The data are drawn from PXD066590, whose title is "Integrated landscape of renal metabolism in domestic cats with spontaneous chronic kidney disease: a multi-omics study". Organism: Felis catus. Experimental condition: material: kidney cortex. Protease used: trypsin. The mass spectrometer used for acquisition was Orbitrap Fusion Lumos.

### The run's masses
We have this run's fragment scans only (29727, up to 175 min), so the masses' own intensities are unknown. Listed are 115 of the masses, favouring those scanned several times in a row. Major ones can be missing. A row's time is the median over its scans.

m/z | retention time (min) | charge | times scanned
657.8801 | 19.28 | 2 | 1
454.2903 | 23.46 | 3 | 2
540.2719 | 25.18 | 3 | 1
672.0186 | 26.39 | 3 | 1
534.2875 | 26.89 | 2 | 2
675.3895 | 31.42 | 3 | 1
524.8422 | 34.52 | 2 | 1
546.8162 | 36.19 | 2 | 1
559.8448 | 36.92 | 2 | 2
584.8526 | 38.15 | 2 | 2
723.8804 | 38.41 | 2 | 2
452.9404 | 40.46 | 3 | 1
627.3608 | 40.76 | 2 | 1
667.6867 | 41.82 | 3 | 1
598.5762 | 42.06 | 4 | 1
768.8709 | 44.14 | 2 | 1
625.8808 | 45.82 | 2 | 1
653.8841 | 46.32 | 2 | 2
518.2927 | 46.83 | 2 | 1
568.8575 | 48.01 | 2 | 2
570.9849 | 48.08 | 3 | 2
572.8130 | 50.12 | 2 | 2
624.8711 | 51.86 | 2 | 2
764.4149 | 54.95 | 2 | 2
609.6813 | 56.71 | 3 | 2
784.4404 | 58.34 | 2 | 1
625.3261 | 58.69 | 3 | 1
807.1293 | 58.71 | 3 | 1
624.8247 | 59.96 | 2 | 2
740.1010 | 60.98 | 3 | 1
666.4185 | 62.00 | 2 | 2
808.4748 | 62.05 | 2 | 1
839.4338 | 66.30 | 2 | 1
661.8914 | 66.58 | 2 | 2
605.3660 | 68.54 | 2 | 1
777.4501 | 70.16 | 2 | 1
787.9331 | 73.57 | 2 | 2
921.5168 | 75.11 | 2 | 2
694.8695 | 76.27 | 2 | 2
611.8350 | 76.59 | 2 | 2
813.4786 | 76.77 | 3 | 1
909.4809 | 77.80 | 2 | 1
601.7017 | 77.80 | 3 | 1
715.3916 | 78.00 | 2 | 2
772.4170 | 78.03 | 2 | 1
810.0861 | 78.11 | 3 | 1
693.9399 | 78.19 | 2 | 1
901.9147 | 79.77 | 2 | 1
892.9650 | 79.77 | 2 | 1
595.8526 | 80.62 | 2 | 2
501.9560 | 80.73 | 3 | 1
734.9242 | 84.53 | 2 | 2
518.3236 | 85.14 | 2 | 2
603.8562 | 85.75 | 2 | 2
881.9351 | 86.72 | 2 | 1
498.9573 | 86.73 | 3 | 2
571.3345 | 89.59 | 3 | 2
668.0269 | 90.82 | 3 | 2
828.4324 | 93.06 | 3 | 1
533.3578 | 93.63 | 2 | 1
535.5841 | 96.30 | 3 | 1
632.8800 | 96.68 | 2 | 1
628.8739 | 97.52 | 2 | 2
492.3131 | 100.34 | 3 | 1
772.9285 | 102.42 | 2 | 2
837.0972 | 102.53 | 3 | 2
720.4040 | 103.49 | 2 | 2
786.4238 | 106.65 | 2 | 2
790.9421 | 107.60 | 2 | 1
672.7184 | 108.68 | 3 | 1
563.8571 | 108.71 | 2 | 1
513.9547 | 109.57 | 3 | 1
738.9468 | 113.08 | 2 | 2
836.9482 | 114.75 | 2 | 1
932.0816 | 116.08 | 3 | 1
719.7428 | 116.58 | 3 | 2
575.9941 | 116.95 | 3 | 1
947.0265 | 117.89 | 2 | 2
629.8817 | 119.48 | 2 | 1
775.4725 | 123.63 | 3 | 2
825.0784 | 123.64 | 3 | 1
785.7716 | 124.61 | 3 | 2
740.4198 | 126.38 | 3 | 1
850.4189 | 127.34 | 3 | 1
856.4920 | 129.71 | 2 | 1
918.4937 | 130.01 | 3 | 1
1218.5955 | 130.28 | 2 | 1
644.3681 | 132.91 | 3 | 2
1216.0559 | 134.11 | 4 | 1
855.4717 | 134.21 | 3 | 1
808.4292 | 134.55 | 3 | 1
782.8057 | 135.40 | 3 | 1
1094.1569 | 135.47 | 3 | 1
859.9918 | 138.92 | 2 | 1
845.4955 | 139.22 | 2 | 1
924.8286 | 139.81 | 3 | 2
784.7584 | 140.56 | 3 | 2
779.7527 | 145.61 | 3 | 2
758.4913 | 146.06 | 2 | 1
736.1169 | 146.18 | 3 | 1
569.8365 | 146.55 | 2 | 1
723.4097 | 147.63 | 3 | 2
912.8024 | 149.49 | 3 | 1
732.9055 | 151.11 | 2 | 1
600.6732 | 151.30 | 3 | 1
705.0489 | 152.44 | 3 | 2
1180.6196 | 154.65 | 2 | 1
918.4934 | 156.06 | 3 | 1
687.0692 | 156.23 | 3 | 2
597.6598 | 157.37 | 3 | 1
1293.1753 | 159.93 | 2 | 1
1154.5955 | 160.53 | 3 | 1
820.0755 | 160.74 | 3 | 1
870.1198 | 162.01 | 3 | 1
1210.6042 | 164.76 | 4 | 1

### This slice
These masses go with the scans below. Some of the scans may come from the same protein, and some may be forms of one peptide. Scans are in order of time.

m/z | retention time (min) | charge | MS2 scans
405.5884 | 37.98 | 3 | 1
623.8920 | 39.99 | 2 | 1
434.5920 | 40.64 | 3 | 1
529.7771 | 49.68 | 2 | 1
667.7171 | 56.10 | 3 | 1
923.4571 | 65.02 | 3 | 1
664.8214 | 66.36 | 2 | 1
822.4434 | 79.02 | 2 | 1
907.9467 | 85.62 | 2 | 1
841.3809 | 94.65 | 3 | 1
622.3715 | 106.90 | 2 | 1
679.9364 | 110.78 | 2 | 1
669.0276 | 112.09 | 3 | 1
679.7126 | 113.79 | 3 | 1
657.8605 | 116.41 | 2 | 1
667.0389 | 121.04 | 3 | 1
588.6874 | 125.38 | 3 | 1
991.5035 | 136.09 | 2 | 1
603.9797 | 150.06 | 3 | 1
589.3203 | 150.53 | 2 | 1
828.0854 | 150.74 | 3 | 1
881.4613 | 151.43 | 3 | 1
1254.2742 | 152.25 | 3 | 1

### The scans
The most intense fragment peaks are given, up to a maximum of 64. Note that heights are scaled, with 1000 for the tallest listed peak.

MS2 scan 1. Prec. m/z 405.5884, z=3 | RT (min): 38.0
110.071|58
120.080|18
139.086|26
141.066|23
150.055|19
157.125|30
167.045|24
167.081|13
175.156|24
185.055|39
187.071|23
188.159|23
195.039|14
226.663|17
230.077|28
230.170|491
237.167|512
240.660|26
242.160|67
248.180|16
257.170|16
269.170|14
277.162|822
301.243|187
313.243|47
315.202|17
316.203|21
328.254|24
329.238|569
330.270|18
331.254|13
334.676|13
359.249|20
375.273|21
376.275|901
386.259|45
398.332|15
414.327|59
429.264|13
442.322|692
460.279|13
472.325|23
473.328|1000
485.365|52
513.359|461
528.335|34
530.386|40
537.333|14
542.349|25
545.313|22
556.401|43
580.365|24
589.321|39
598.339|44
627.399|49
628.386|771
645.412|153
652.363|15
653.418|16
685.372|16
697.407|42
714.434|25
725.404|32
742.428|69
Sequence: (tmt)-VLADNPK(tmt)
Certainty: very strong
Close rivals: n/a
From: Enoyl-CoA delta isomerase 1 (ECI1, A0ABI7WFY7)
Peak labels: 376.275 (y1) | 473.328 (y2) | 237.167 (y2(2+)) | 329.238 (b1) | 442.322 (b2) | 513.359 (b3) | 628.386 (b4) | 742.428 (b5) | 359.249 (y1-NH3) | 685.372 (y4-NH3) | 725.404 (b5-NH3) | 301.243 (a1) | 414.327 (a2) | 485.365 (a3) | 714.434 (a5) | 187.071 (internal AD) | 230.077 (internal DN) | 230.170 (intact tag)

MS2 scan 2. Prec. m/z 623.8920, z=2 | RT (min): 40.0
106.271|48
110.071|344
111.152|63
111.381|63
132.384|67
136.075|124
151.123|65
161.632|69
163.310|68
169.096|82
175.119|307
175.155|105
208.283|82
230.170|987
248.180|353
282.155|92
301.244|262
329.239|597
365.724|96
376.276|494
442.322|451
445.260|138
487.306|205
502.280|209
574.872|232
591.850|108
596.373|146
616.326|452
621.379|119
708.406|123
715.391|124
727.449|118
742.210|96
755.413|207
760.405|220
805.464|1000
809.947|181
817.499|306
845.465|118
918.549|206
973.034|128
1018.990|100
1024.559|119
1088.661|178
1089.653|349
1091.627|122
Sequence: (tmt)-VIPSTGSK(tmt)
Certainty: very strong
Close rivals: n/a
From: Microtubule actin crosslinking factor 1 (MACF1, A0ABI8AGN4)
Peak labels: 376.276 (y1) | 621.379 (y4) | 708.406 (y5) | 805.464 (y6) | 918.549 (y7) | 329.239 (b1) | 442.322 (b2) | 727.449 (b5) | 301.244 (a1) | 230.170 (intact tag)

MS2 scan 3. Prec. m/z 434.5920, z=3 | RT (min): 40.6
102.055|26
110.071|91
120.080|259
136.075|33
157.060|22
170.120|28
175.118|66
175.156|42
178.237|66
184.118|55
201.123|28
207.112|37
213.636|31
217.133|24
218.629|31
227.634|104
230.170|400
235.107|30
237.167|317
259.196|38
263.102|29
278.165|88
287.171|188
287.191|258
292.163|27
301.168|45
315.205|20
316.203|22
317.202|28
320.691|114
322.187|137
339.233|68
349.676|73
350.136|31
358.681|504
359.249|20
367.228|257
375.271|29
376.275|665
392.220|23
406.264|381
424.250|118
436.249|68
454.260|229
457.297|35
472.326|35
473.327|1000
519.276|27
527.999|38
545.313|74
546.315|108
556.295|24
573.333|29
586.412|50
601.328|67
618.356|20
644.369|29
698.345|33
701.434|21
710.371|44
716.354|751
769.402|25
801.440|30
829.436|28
Sequence: (tmt)-HSFDLPK(tmt)
Certainty: very strong
Close rivals: n/a
From: Eukaryotic translation initiation factor 2A (EIF2A, A0ABI7WQC4)
Peak labels: 376.275 (y1) | 473.327 (y2) | 237.167 (y2(2+)) | 586.412 (y3) | 701.434 (y4) | 367.228 (b1) | 184.118 (b1(2+)) | 454.260 (b2) | 227.634 (b2(2+)) | 601.328 (b3) | 301.168 (b3(2+)) | 716.354 (b4) | 358.681 (b4(2+)) | 829.436 (b5) | 359.249 (y1-NH3) | 436.249 (b2-H2O) | 218.629 (b2-H2O(2+)) | 292.163 (b3-H2O(2+)) | 698.345 (b4-H2O) | 349.676 (b4-H2O(2+)) | 339.233 (a1) | 573.333 (a3) | 801.440 (a5) | 207.112 (internal SF-CO) | 235.107 (internal SF) | 263.102 (internal FD) | 350.136 (internal SFD) | 110.071 (immonium H) | 120.080 (immonium F) | 230.170 (intact tag)

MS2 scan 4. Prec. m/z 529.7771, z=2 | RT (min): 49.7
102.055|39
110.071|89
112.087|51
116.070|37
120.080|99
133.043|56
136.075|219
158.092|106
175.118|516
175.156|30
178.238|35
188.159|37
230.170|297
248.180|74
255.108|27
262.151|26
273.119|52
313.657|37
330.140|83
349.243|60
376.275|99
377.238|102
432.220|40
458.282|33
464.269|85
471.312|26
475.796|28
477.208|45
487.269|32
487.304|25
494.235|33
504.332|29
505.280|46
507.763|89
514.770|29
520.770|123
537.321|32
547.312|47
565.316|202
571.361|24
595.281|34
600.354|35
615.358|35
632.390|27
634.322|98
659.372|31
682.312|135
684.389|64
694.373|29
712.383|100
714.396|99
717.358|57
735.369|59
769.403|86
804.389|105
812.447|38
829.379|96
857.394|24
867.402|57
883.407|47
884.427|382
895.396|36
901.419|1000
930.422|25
Sequence: (tmt)-SFTFGDR
Certainty: moderate
Close rivals: n/a
Peak labels: 175.118 (y1) | 494.235 (y4) | 595.281 (y5) | 464.269 (b2) | 565.316 (b3) | 712.383 (b4) | 769.403 (b5) | 884.427 (b6) | 158.092 (y1-NH3) | 273.119 (y2-NH3) | 330.140 (y3-NH3) | 477.208 (y4-NH3) | 694.373 (b4-H2O) | 537.321 (a3) | 684.389 (a4) | 520.770 (p-H2O(2+)) | 112.087 (immonium R-NH3) | 120.080 (immonium F) | 230.170 (intact tag)

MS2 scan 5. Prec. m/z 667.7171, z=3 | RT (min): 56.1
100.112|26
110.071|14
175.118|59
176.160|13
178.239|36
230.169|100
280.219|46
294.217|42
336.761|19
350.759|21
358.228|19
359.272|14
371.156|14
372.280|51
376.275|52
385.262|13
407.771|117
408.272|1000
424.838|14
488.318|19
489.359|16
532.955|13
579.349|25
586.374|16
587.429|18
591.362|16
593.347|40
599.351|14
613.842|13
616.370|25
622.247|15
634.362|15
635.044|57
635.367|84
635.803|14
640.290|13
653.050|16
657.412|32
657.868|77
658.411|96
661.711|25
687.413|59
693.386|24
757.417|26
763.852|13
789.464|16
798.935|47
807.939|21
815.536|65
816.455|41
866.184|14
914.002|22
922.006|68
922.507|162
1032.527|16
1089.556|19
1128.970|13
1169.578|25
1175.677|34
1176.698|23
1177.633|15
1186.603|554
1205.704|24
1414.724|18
Sequence: (tmt)-K(tmt)LDPGSEEAQTLVR
Certainty: very strong
Close rivals: n/a
From: Elongation factor 1-gamma (A0ABI8ARM0)
Peak labels: 175.118 (y1) | 488.318 (y4) | 616.370 (y5) | 687.413 (y6) | 816.455 (y7) | 1032.527 (y9) | 1089.556 (y10) | 1186.603 (y11) | 1414.724 (y13) | 587.429 (b1) | 294.217 (b1(2+)) | 350.759 (b2(2+)) | 815.536 (b3) | 408.272 (b3(2+)) | 593.347 (b7(2+)) | 657.868 (b8(2+)) | 693.386 (b9(2+)) | 757.417 (b10(2+)) | 807.939 (b11(2+)) | 599.351 (y5-NH3) | 1169.578 (y11-NH3) | 798.935 (b11-H2O(2+)) | 661.711 (p-H2O(3+)) | 371.156 (internal PGSE) | 230.169 (intact tag)

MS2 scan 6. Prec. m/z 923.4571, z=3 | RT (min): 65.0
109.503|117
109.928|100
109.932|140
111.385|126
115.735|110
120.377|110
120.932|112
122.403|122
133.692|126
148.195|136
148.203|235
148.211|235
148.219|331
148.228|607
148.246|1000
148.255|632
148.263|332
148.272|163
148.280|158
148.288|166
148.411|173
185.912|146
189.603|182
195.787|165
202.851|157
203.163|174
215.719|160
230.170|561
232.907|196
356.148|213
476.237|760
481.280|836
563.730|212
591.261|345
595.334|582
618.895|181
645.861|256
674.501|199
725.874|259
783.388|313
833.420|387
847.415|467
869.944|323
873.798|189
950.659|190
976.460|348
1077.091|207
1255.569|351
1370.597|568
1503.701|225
Sequence: (tmt)-K(tmt)C(cam)VDIDEC(cam)SQVQQLC(cam)SQGR
Certainty: strong
Close rivals: n/a
From: Latent transforming growth factor beta binding protein 1 (LTBP1, A0ABI7WTN2)
Peak labels: 976.460 (y8) | 481.280 (b4(2+)) | 595.334 (b6(2+)) | 783.388 (b9(2+)) | 847.415 (b10(2+)) | 230.170 (intact tag)

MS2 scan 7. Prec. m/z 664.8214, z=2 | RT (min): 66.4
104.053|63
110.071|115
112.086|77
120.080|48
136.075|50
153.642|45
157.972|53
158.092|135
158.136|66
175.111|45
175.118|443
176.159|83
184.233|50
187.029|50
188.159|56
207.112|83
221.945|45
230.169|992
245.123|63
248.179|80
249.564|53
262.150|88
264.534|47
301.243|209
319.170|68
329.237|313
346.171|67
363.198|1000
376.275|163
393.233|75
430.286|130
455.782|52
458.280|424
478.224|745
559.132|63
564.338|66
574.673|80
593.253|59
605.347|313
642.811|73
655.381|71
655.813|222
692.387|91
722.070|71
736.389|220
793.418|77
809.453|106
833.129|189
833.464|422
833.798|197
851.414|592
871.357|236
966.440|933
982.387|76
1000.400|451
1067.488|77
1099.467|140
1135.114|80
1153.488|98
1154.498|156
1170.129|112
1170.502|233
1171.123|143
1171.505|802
Sequence: (tmt)-VEFMDDTSR
Certainty: very strong
Close rivals: n/a
From: Small ribosomal subunit protein eS28 (RND2, A0ABI8ASW5)
Peak labels: 175.118 (y1) | 262.150 (y2) | 363.198 (y3) | 478.224 (y4) | 593.253 (y5) | 871.357 (y7) | 1000.400 (y8) | 329.237 (b1) | 458.280 (b2) | 605.347 (b3) | 736.389 (b4) | 851.414 (b5) | 966.440 (b6) | 1067.488 (b7) | 158.092 (y1-NH3) | 245.123 (y2-NH3) | 346.171 (y3-NH3) | 982.387 (y8-H2O) | 301.243 (a1) | 430.286 (a2) | 655.813 (p-H2O(2+)) | 104.053 (immonium M) | 112.086 (immonium R-NH3) | 120.080 (immonium F) | 230.169 (intact tag)

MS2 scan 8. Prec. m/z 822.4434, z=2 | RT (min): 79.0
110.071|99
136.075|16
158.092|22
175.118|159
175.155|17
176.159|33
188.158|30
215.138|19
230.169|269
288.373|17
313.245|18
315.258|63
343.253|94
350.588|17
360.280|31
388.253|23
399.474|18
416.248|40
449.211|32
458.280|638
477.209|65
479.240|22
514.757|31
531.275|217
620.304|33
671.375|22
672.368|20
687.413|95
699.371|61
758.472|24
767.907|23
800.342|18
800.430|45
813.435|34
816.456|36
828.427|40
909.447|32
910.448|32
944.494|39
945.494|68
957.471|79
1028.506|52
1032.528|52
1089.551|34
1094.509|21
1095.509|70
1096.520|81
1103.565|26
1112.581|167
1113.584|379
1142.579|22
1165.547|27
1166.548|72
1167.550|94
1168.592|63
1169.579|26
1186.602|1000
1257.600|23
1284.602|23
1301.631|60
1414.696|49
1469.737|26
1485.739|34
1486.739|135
Relative to scan 5, the neutral mass is about 357.26 Da lighter. Recurring here: that scan's y1, y6, y7, y9, y10 and y11. Shifted by that mass: that scan's b3 to 458.280 (b2 here).
Sequence: (tmt)-LDPGSEEAQTLVR
Certainty: very strong
Close rivals: n/a
From: Elongation factor 1-gamma (A0ABI8ARM0)
Peak labels: 175.118 (y1) | 687.413 (y6) | 816.456 (y7) | 945.494 (y8) | 1032.528 (y9) | 1089.551 (y10) | 1186.602 (y11) | 1301.631 (y12) | 343.253 (b1) | 458.280 (b2) | 828.427 (b6) | 957.471 (b7) | 1028.506 (b8) | 1257.600 (b10) | 158.092 (y1-NH3) | 1168.592 (y11-H2O) | 1169.579 (y11-NH3) | 1284.602 (y12-NH3) | 315.258 (a1) | 800.430 (a6) | 813.435 (p-H2O(2+)) | 215.138 (internal TL) | 230.169 (intact tag)

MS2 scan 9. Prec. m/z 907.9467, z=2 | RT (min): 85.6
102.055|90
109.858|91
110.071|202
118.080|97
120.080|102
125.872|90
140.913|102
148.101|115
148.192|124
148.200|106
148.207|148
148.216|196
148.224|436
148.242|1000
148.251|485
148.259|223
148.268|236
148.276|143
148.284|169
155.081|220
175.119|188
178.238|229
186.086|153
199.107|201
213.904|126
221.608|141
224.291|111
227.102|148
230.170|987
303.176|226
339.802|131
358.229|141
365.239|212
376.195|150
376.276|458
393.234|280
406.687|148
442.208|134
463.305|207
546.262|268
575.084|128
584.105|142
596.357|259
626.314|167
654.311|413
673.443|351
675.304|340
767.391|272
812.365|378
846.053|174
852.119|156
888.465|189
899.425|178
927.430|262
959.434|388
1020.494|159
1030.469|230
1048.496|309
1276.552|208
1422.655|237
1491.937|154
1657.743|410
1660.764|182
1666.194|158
Sequence: (tmt)-YTC(cam)IC(cam)YEGYK(tmt)
Certainty: very strong
Close rivals: n/a
From: Latent transforming growth factor beta binding protein 1 (LTBP1, A0ABI7WTN2)
Peak labels: 376.276 (y1) | 596.357 (y3) | 888.465 (y5) | 1048.496 (y6) | 1422.655 (y9) | 393.234 (b1) | 654.311 (b3) | 767.391 (b4) | 927.430 (b5) | 1276.552 (b8) | 365.239 (a1) | 626.314 (a3) | 899.425 (p-NH3(2+)) | 102.055 (immonium E) | 230.170 (intact tag)

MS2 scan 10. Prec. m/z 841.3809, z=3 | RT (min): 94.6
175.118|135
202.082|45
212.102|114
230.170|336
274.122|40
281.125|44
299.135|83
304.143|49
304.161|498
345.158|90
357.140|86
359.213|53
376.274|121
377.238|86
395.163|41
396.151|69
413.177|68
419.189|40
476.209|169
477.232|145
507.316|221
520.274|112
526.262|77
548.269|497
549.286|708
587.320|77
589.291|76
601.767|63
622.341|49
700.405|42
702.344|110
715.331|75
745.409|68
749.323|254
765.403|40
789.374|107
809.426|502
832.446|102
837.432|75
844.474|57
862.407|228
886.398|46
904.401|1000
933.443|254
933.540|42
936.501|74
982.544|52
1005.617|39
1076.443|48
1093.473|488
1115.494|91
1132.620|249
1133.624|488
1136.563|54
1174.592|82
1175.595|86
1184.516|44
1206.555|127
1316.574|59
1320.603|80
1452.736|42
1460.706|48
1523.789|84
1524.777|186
Sequence: (tmt)-SC(cam)APGSDPNSNLC(cam)ALC(cam)IGDER
Certainty: very strong
Close rivals: n/a
From: Lactotransferrin (LTF, A0ABI7ZH21)
Peak labels: 175.118 (y1) | 304.161 (y2) | 419.189 (y3) | 476.209 (y4) | 589.291 (y5) | 749.323 (y6) | 862.407 (y7) | 933.443 (y8) | 1093.473 (y9) | 1206.555 (y10) | 1320.603 (y11) | 477.232 (b2) | 548.269 (b3) | 702.344 (b5) | 789.374 (b6) | 904.401 (b7) | 1115.494 (b9) | 1316.574 (b11) | 1076.443 (y9-NH3) | 886.398 (b7-H2O) | 1184.516 (b10-H2O) | 520.274 (a3) | 202.082 (internal NS) | 212.102 (internal PN) | 274.122 (internal LC(cam)) | 281.125 (internal PNS-H2O) | 299.135 (internal PNS) | 345.158 (internal LC(cam)A) | 357.140 (internal PGSD) | 413.177 (internal PNSN) | 526.262 (internal PNSNL) | 230.170 (intact tag)
Further peaks fit a co-eluting peptide: (tmt)-FGDPVVQSDMK(tmt), charge 2, m/z 840.96; its peaks: 376.274 (y1) | 507.316 (y2) | 549.286 (b3) | 622.341 (y3) | 745.409 (b5) | 837.432 (y5) | 844.474 (b6) | 936.501 (y6) | 1132.620 (y8) | 1174.592 (b9)

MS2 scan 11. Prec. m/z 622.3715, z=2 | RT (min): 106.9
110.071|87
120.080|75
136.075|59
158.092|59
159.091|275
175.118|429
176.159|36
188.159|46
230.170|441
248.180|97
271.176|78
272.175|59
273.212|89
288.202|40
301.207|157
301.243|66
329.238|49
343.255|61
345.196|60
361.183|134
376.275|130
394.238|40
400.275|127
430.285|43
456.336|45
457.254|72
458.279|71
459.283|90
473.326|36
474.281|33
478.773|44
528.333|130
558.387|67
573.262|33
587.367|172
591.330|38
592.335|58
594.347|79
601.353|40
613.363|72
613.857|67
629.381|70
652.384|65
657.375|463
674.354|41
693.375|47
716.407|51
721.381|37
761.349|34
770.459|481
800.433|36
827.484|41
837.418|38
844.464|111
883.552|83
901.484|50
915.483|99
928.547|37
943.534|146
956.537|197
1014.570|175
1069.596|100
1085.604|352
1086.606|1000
Sequence: (tmt)-AVQELWLR
Certainty: very strong
Close rivals: n/a
From: Enoyl-CoA delta isomerase 1 (ECI1, A0ABI7WFY7)
Peak labels: 175.118 (y1) | 288.202 (y2) | 474.281 (y3) | 587.367 (y4) | 716.407 (y5) | 844.464 (y6) | 943.534 (y7) | 301.207 (b1) | 400.275 (b2) | 528.333 (b3) | 657.375 (b4) | 770.459 (b5) | 956.537 (b6) | 158.092 (y1-NH3) | 271.176 (y2-NH3) | 457.254 (y3-NH3) | 273.212 (a1) | 629.381 (a4) | 928.547 (a6) | 613.363 (p-H2O(2+)) | 613.857 (p-NH3(2+)) | 159.091 (immonium W) | 230.170 (intact tag)

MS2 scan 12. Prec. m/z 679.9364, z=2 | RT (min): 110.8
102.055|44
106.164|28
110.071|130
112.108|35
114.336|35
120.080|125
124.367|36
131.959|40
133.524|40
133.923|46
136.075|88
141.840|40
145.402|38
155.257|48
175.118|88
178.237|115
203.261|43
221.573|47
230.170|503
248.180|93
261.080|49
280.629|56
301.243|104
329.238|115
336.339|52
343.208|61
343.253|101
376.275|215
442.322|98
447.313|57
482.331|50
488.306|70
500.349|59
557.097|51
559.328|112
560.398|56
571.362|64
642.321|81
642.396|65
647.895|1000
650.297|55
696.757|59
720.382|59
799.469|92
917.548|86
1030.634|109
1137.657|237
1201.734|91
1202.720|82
Sequence: (tmt)-VIEVELAK(tmt)
Certainty: very strong
Close rivals: n/a
From: Microtubule actin crosslinking factor 1 (MACF1, A0ABI8AGN4)
Peak labels: 376.275 (y1) | 447.313 (y2) | 560.398 (y3) | 917.548 (y6) | 1030.634 (y7) | 329.238 (b1) | 442.322 (b2) | 571.362 (b3) | 799.469 (b5) | 301.243 (a1) | 102.055 (immonium E) | 230.170 (intact tag)

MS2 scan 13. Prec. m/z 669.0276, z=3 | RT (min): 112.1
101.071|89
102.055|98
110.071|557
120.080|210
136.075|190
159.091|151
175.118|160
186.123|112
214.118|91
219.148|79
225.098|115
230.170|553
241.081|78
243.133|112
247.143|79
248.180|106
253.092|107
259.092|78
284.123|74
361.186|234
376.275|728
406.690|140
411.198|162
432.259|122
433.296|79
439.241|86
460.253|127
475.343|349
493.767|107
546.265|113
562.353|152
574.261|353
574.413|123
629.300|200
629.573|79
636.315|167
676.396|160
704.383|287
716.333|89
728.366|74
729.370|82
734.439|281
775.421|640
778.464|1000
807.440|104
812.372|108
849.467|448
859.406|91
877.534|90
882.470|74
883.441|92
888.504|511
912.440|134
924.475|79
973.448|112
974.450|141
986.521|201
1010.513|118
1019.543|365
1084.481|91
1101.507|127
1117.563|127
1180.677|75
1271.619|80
Sequence: (tmt)-MLTEAIMHDC(cam)VVK(tmt)
Certainty: very strong
Close rivals: n/a
From: Eukaryotic translation initiation factor 4 gamma 1 (EIF4G1, A0ABI7YJP0)
Peak labels: 376.275 (y1) | 475.343 (y2) | 574.413 (y3) | 734.439 (y4) | 849.467 (y5) | 986.521 (y6) | 493.767 (y6(2+)) | 1117.563 (y7) | 704.383 (b4) | 775.421 (b5) | 888.504 (b6) | 1019.543 (b7) | 1271.619 (b9) | 636.315 (b9(2+)) | 716.333 (b10(2+)) | 225.098 (internal HD-CO) | 253.092 (internal HD) | 102.055 (immonium E) | 110.071 (immonium H) | 230.170 (intact tag)

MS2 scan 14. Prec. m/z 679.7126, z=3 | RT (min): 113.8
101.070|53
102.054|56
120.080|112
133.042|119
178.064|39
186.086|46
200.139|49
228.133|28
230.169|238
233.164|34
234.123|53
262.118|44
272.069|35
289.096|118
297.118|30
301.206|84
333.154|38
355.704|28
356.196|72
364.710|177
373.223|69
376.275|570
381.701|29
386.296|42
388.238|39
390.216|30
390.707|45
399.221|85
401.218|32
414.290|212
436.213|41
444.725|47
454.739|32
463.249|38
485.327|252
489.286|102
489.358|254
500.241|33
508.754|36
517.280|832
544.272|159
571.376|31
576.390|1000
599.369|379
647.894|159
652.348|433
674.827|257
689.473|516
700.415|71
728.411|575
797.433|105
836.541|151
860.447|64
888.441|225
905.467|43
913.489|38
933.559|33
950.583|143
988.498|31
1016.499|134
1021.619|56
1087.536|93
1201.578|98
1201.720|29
Sequence: (tmt)-AIANEC(cam)QANFISIK(tmt)
Certainty: very strong
Close rivals: n/a
From: Transitional endoplasmic reticulum ATPase (VCP, A0ABI7XMA1)
Peak labels: 376.275 (y1) | 489.358 (y2) | 576.390 (y3) | 689.473 (y4) | 836.541 (y5) | 950.583 (y6) | 1021.619 (y7) | 301.206 (b1) | 414.290 (b2) | 485.327 (b3) | 599.369 (b4) | 728.411 (b5) | 888.441 (b6) | 1016.499 (b7) | 1087.536 (b8) | 1201.578 (b9) | 933.559 (y6-NH3) | 860.447 (y13-NH3(2+)) | 386.296 (a2) | 571.376 (a4) | 700.415 (a5) | 988.498 (a7) | 186.086 (internal AN) | 234.123 (internal NF-CO) | 262.118 (internal NF) | 289.096 (internal C(cam)Q) | 333.154 (internal ANF) | 101.070 (immonium Q) | 102.054 (immonium E) | 120.080 (immonium F) | 133.042 (immonium C(cam)) | 230.169 (intact tag)

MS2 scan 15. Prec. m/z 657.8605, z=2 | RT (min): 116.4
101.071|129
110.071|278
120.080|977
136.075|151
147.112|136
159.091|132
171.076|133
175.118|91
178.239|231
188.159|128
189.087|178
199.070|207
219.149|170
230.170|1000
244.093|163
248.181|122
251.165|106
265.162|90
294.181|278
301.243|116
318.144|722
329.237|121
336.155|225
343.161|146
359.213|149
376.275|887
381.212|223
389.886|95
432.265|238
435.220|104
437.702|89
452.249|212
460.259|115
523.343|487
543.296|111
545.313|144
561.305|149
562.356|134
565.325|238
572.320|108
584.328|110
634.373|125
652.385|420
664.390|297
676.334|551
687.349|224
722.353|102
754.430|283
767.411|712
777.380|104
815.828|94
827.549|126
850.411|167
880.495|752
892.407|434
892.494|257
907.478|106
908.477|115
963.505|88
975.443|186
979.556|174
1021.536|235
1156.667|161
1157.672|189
Sequence: STFVLDEFK(tmt)
Certainty: very strong
Close rivals: n/a
From: Elongation factor 1-gamma (A0ABI8ARM0)
Peak labels: 376.275 (y1) | 523.343 (y2) | 652.385 (y3) | 767.411 (y4) | 880.495 (y5) | 979.556 (y6) | 189.087 (b2) | 336.155 (b3) | 435.220 (b4) | 634.373 (y3-H2O) | 171.076 (b2-H2O) | 318.144 (b3-H2O) | 120.080 (immonium F) | 230.170 (intact tag)

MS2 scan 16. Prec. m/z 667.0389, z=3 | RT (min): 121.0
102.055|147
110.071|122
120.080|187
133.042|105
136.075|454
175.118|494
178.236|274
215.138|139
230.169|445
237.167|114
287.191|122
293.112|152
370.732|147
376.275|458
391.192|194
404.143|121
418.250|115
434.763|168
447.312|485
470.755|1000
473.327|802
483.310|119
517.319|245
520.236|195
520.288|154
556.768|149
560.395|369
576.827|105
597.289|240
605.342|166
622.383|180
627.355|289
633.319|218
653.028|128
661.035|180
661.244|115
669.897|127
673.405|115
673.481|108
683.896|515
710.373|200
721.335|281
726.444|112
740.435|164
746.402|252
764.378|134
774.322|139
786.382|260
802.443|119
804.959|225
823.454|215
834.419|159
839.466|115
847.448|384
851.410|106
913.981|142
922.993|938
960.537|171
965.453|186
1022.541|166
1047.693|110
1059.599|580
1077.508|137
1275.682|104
Sequence: (tmt)-GPVREGDVLTLLESER
Certainty: very strong
Close rivals: n/a
From: Small ribosomal subunit protein eS28 (RND2, A0ABI8ASW5)
Peak labels: 175.118 (y1) | 391.192 (y3) | 520.236 (y4) | 633.319 (y5) | 746.402 (y6) | 847.448 (y7) | 960.537 (y8) | 1059.599 (y9) | 287.191 (b1) | 483.310 (b3) | 470.755 (b7(2+)) | 520.288 (b8(2+)) | 576.827 (b9(2+)) | 627.355 (b10(2+)) | 683.896 (b11(2+)) | 740.435 (b12(2+)) | 804.959 (b13(2+)) | 622.383 (b4-NH3) | 1022.541 (b8-NH3) | 839.466 (b14-H2O(2+)) | 661.035 (p-H2O(3+)) | 102.055 (immonium E) | 230.169 (intact tag)

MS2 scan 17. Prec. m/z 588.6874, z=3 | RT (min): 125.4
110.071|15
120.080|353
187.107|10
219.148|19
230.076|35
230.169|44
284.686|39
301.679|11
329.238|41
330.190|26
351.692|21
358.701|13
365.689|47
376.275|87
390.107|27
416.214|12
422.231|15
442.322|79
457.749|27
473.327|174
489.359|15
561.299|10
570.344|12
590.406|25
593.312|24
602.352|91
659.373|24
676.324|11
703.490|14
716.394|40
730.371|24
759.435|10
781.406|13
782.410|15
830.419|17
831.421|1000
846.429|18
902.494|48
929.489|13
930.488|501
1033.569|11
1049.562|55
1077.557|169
Sequence: (tmt)-EFSHIAFLTIK(tmt)
Certainty: very strong
Close rivals: n/a
From: Carboxypeptidase (CTSA, A0ABI8A238)
Peak labels: 376.275 (y1) | 489.359 (y2) | 590.406 (y3) | 703.490 (y4) | 593.312 (b3) | 730.371 (b4) | 365.689 (b4(2+)) | 422.231 (b5(2+)) | 457.749 (b6(2+)) | 110.071 (immonium H) | 120.080 (immonium F) | 230.169 (intact tag)

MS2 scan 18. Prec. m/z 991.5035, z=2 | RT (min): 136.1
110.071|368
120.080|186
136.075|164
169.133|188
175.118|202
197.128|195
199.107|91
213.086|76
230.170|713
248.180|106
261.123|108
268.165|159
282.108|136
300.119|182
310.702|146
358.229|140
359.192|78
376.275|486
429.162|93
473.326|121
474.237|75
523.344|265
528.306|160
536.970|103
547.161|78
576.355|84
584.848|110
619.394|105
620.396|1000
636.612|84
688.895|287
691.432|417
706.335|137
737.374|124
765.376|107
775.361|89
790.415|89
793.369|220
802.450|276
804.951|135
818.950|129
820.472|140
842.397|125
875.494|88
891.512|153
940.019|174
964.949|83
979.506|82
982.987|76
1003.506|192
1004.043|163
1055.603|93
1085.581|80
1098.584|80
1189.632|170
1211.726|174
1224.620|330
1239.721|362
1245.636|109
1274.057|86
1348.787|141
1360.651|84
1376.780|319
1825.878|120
Sequence: (tmt)-QC(cam)STSPLLEAC(cam)AFLR
Certainty: strong
Close rivals: n/a
From: Lactotransferrin (LTF, A0ABI7ZH21)
Peak labels: 175.118 (y1) | 737.374 (y6) | 979.506 (y8) | 1189.632 (y10) | 358.229 (b1) | 706.335 (b4) | 793.369 (b5) | 1003.506 (b7) | 1245.636 (b9) | 775.361 (b5-H2O) | 1098.584 (b8-H2O) | 765.376 (a5) | 982.987 (p-NH3(2+)) | 120.080 (immonium F) | 230.170 (intact tag)

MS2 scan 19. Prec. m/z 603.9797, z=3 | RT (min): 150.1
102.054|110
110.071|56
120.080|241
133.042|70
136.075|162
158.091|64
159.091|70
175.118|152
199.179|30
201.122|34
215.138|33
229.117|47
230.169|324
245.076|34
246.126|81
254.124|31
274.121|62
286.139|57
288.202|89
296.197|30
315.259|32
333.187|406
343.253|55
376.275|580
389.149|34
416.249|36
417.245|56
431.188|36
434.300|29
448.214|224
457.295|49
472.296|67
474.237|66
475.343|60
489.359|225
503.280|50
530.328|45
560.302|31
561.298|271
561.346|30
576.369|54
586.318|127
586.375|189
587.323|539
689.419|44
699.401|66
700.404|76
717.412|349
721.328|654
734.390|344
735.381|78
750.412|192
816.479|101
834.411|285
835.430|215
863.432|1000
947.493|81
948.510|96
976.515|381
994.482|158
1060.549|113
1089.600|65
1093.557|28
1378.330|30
Sequence: (tmt)-LEDFELLC(cam)LDGTR
Certainty: very strong
Close rivals: n/a
From: Lactotransferrin (LTF, A0ABI7ZH21)
Peak labels: 175.118 (y1) | 333.187 (y3) | 448.214 (y4) | 561.298 (y5) | 721.328 (y6) | 834.411 (y7) | 947.493 (y8) | 343.253 (b1) | 472.296 (b2) | 587.323 (b3) | 734.390 (b4) | 863.432 (b5) | 976.515 (b6) | 1089.600 (b7) | 158.091 (y1-NH3) | 431.188 (y4-NH3) | 315.259 (a1) | 201.122 (internal LD-CO) | 229.117 (internal LD) | 245.076 (internal ED) | 246.126 (internal LC(cam)-CO) | 274.121 (internal LC(cam)) | 286.139 (internal LDG) | 389.149 (internal C(cam)LD) | 102.054 (immonium E) | 120.080 (immonium F) | 133.042 (immonium C(cam)) | 230.169 (intact tag)

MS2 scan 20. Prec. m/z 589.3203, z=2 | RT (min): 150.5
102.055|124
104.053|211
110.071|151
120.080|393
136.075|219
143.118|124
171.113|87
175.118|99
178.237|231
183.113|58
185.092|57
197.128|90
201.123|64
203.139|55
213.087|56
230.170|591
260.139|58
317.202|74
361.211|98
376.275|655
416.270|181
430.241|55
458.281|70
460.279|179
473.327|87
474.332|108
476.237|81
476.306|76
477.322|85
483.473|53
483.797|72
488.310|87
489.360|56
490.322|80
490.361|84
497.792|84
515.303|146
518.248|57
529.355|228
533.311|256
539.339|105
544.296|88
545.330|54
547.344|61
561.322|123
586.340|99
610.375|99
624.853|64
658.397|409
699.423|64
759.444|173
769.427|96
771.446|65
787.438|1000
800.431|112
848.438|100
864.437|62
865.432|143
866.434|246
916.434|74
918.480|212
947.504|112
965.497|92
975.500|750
Sequence: (tmt)-SVLEEMGLA
Certainty: very strong
Close rivals: n/a
From: AP complex mu/sigma subunit domain-containing protein (A0ABI7W8T8)
Peak labels: 203.139 (y2) | 317.202 (b1) | 416.270 (b2) | 529.355 (b3) | 658.397 (b4) | 787.438 (b5) | 918.480 (b6) | 975.500 (b7) | 769.427 (b5-H2O) | 759.444 (a5) | 947.504 (a7) | 102.055 (immonium E) | 104.053 (immonium M) | 230.170 (intact tag)

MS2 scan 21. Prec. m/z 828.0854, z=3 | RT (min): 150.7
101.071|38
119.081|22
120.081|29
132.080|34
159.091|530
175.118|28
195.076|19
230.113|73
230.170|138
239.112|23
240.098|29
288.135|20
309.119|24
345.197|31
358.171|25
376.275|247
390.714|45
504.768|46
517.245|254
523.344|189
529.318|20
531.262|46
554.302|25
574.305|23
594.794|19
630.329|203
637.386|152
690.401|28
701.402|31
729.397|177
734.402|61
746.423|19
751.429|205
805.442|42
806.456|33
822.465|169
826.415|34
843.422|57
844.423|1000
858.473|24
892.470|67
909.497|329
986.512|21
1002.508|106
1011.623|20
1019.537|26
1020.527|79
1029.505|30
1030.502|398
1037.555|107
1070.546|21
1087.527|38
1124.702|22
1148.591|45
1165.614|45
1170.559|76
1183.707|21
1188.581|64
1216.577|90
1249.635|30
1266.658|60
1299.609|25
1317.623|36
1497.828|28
Sequence: (tmt)-DGDLVDWWTQQSANNFK(tmt)
Certainty: very strong
Close rivals: n/a
From: Neprilysin (MME, A0ABI7WS94)
Peak labels: 376.275 (y1) | 523.344 (y2) | 637.386 (y3) | 751.429 (y4) | 822.465 (y5) | 909.497 (y6) | 1037.555 (y7) | 1165.614 (y8) | 1266.658 (y9) | 345.197 (b1) | 517.245 (b3) | 630.329 (b4) | 729.397 (b5) | 844.423 (b6) | 1030.502 (b7) | 1216.577 (b8) | 1317.623 (b9) | 734.402 (y4-NH3) | 805.442 (y5-NH3) | 892.470 (y6-NH3) | 1019.537 (y7-H2O) | 1020.527 (y7-NH3) | 1148.591 (y8-NH3) | 574.305 (y8-H2O(2+)) | 1249.635 (y9-NH3) | 826.415 (b6-H2O) | 1299.609 (b9-H2O) | 701.402 (a5) | 1002.508 (a7) | 1188.581 (a8) | 230.113 (internal TQ) | 288.135 (internal WT) | 358.171 (internal TQQ) | 101.071 (immonium Q) | 120.081 (immonium F) | 159.091 (immonium W) | 230.170 (intact tag)

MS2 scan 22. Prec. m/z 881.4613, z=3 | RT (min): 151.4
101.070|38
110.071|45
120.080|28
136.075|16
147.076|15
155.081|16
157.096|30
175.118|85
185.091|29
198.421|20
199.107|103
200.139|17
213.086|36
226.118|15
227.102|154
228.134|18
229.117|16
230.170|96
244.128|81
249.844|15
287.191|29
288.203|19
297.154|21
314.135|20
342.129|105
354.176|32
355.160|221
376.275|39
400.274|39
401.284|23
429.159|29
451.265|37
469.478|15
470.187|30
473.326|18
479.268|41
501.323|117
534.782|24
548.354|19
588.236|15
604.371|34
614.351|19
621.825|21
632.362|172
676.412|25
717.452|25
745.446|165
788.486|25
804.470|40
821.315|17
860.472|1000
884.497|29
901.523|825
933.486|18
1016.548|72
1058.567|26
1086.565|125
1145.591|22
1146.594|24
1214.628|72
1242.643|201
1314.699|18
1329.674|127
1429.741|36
Sequence: (tmt)-GLTMLDPEQVSPEDPGAQFLIR
Certainty: very strong
Close rivals: n/a
From: SUMO-activating enzyme subunit 1 (SAE1, A0ABI8AEC6)
Peak labels: 175.118 (y1) | 288.203 (y2) | 401.284 (y3) | 548.354 (y4) | 676.412 (y5) | 804.470 (y7) | 901.523 (y8) | 451.265 (y8(2+)) | 1016.548 (y9) | 1145.591 (y10) | 1242.643 (y11) | 621.825 (y11(2+)) | 1329.674 (y12) | 287.191 (b1) | 400.274 (b2) | 501.323 (b3) | 632.362 (b4) | 745.446 (b5) | 860.472 (b6) | 1086.565 (b8) | 1214.628 (b9) | 884.497 (y8-NH3) | 614.351 (b4-H2O) | 473.326 (a3) | 604.371 (a4) | 717.452 (a5) | 1058.567 (a8) | 155.081 (internal PG) | 157.096 (internal SP-CO) | 185.091 (internal SP) | 199.107 (internal PE-CO) | 200.139 (internal QV-CO) | 213.086 (internal DP) | 226.118 (internal PGA) | 227.102 (internal PE) | 228.134 (internal QV) | 229.117 (internal LD) | 314.135 (internal SPE) | 342.129 (internal DPE) | 354.176 (internal PGAQ) | 355.160 (internal PEQ) | 429.159 (internal SPED) | 470.187 (internal DPEQ) | 101.070 (immonium Q) | 120.080 (immonium F) | 230.170 (intact tag) | 1146.594 (y10 M+1)

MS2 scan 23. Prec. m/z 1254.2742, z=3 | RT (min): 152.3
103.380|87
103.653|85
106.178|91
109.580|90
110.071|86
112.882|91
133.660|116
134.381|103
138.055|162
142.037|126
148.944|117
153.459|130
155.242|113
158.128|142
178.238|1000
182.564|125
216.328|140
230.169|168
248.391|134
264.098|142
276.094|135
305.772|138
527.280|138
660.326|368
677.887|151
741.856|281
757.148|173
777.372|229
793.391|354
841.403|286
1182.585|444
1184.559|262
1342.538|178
Sequence: (tmt)-DYLGDFIEHYAQLGPSSPEQVAAAAAGAEEGGGPR as its M+1 isotope
Certainty: weak
Close rivals: n/a
From: Purine rich element binding protein B (PURB, A0ABI7XAG7), if the peptide is right
Peak labels: 1184.559 (y14) | 793.391 (b5) | 1182.585 (b8) | 660.326 (b9(2+)) | 741.856 (b10(2+)) | 777.372 (b11(2+)) | 841.403 (b12(2+)) | 110.071 (immonium H) | 230.169 (intact tag)

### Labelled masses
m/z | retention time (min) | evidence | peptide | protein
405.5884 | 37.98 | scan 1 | (tmt)-VLADNPK(tmt) | ECI1
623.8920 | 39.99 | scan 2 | (tmt)-VIPSTGSK(tmt) | MACF1
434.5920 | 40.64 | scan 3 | (tmt)-HSFDLPK(tmt) | EIF2A
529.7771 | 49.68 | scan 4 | (tmt)-SFTFGDR (uncertain) | -
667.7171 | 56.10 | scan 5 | (tmt)-K(tmt)LDPGSEEAQTLVR | Elongation factor 1-gamma (A0ABI8ARM0)
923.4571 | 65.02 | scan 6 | (tmt)-K(tmt)C(cam)VDIDEC(cam)SQVQQLC(cam)SQGR | LTBP1
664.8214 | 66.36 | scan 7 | (tmt)-VEFMDDTSR | RND2
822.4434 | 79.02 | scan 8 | (tmt)-LDPGSEEAQTLVR | Elongation factor 1-gamma (A0ABI8ARM0)
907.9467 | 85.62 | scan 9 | (tmt)-YTC(cam)IC(cam)YEGYK(tmt) | LTBP1
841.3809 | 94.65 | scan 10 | (tmt)-SC(cam)APGSDPNSNLC(cam)ALC(cam)IGDER | LTF
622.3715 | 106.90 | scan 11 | (tmt)-AVQELWLR | ECI1
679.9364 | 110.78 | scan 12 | (tmt)-VIEVELAK(tmt) | MACF1
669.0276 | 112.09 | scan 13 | (tmt)-MLTEAIMHDC(cam)VVK(tmt) | EIF4G1
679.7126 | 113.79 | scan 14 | (tmt)-AIANEC(cam)QANFISIK(tmt) | VCP
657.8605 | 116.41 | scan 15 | STFVLDEFK(tmt) | Elongation factor 1-gamma (A0ABI8ARM0)
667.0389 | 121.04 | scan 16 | (tmt)-GPVREGDVLTLLESER | RND2
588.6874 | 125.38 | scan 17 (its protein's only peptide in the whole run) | (tmt)-EFSHIAFLTIK(tmt) | CTSA (rests on one peptide)
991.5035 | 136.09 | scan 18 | (tmt)-QC(cam)STSPLLEAC(cam)AFLR | LTF
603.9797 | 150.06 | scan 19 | (tmt)-LEDFELLC(cam)LDGTR | LTF
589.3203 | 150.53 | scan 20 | (tmt)-SVLEEMGLA | AP complex mu/sigma subunit domain-containing protein (A0ABI7W8T8)
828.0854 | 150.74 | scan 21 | (tmt)-DGDLVDWWTQQSANNFK(tmt) | MME
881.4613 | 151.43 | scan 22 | (tmt)-GLTMLDPEQVSPEDPGAQFLIR | SAE1
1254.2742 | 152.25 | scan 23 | (tmt)-DYLGDFIEHYAQLGPSSPEQVAAAAAGAEEGGGPR as its M+1 isotope (uncertain) | PURB, if the peptide is right

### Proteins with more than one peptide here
- Scans 1 and 11: 2 peptides of Enoyl-CoA delta isomerase 1 (ECI1, A0ABI7WFY7). These scans cover residues 257-264 and 295-301 of its 432 residues.
- Scans 2 and 12: 2 peptides of Microtubule actin crosslinking factor 1 (MACF1, A0ABI8AGN4). These scans cover residues 6388-6395 and 7457-7464 of its 7584 residues.
- Scans 5, 8 and 15: 3 peptides of Elongation factor 1-gamma (A0ABI8ARM0). These scans cover residues 313-321 and 428-441 of its 464 residues.
- Scans 6 and 9: 2 peptides of Latent transforming growth factor beta binding protein 1 (LTBP1, A0ABI7WTN2). These scans cover residues 894-903 and 910-928 of its 1717 residues.
- Scans 7 and 16: 2 peptides of Small ribosomal subunit protein eS28 (RND2, A0ABI8ASW5). These scans cover residues 192-200 and 208-223 of its 229 residues.
- Scans 10, 18 and 19: 3 peptides of Lactotransferrin (LTF, A0ABI7ZH21). These scans cover residues 509-529, 585-597 and 693-707 of its 708 residues.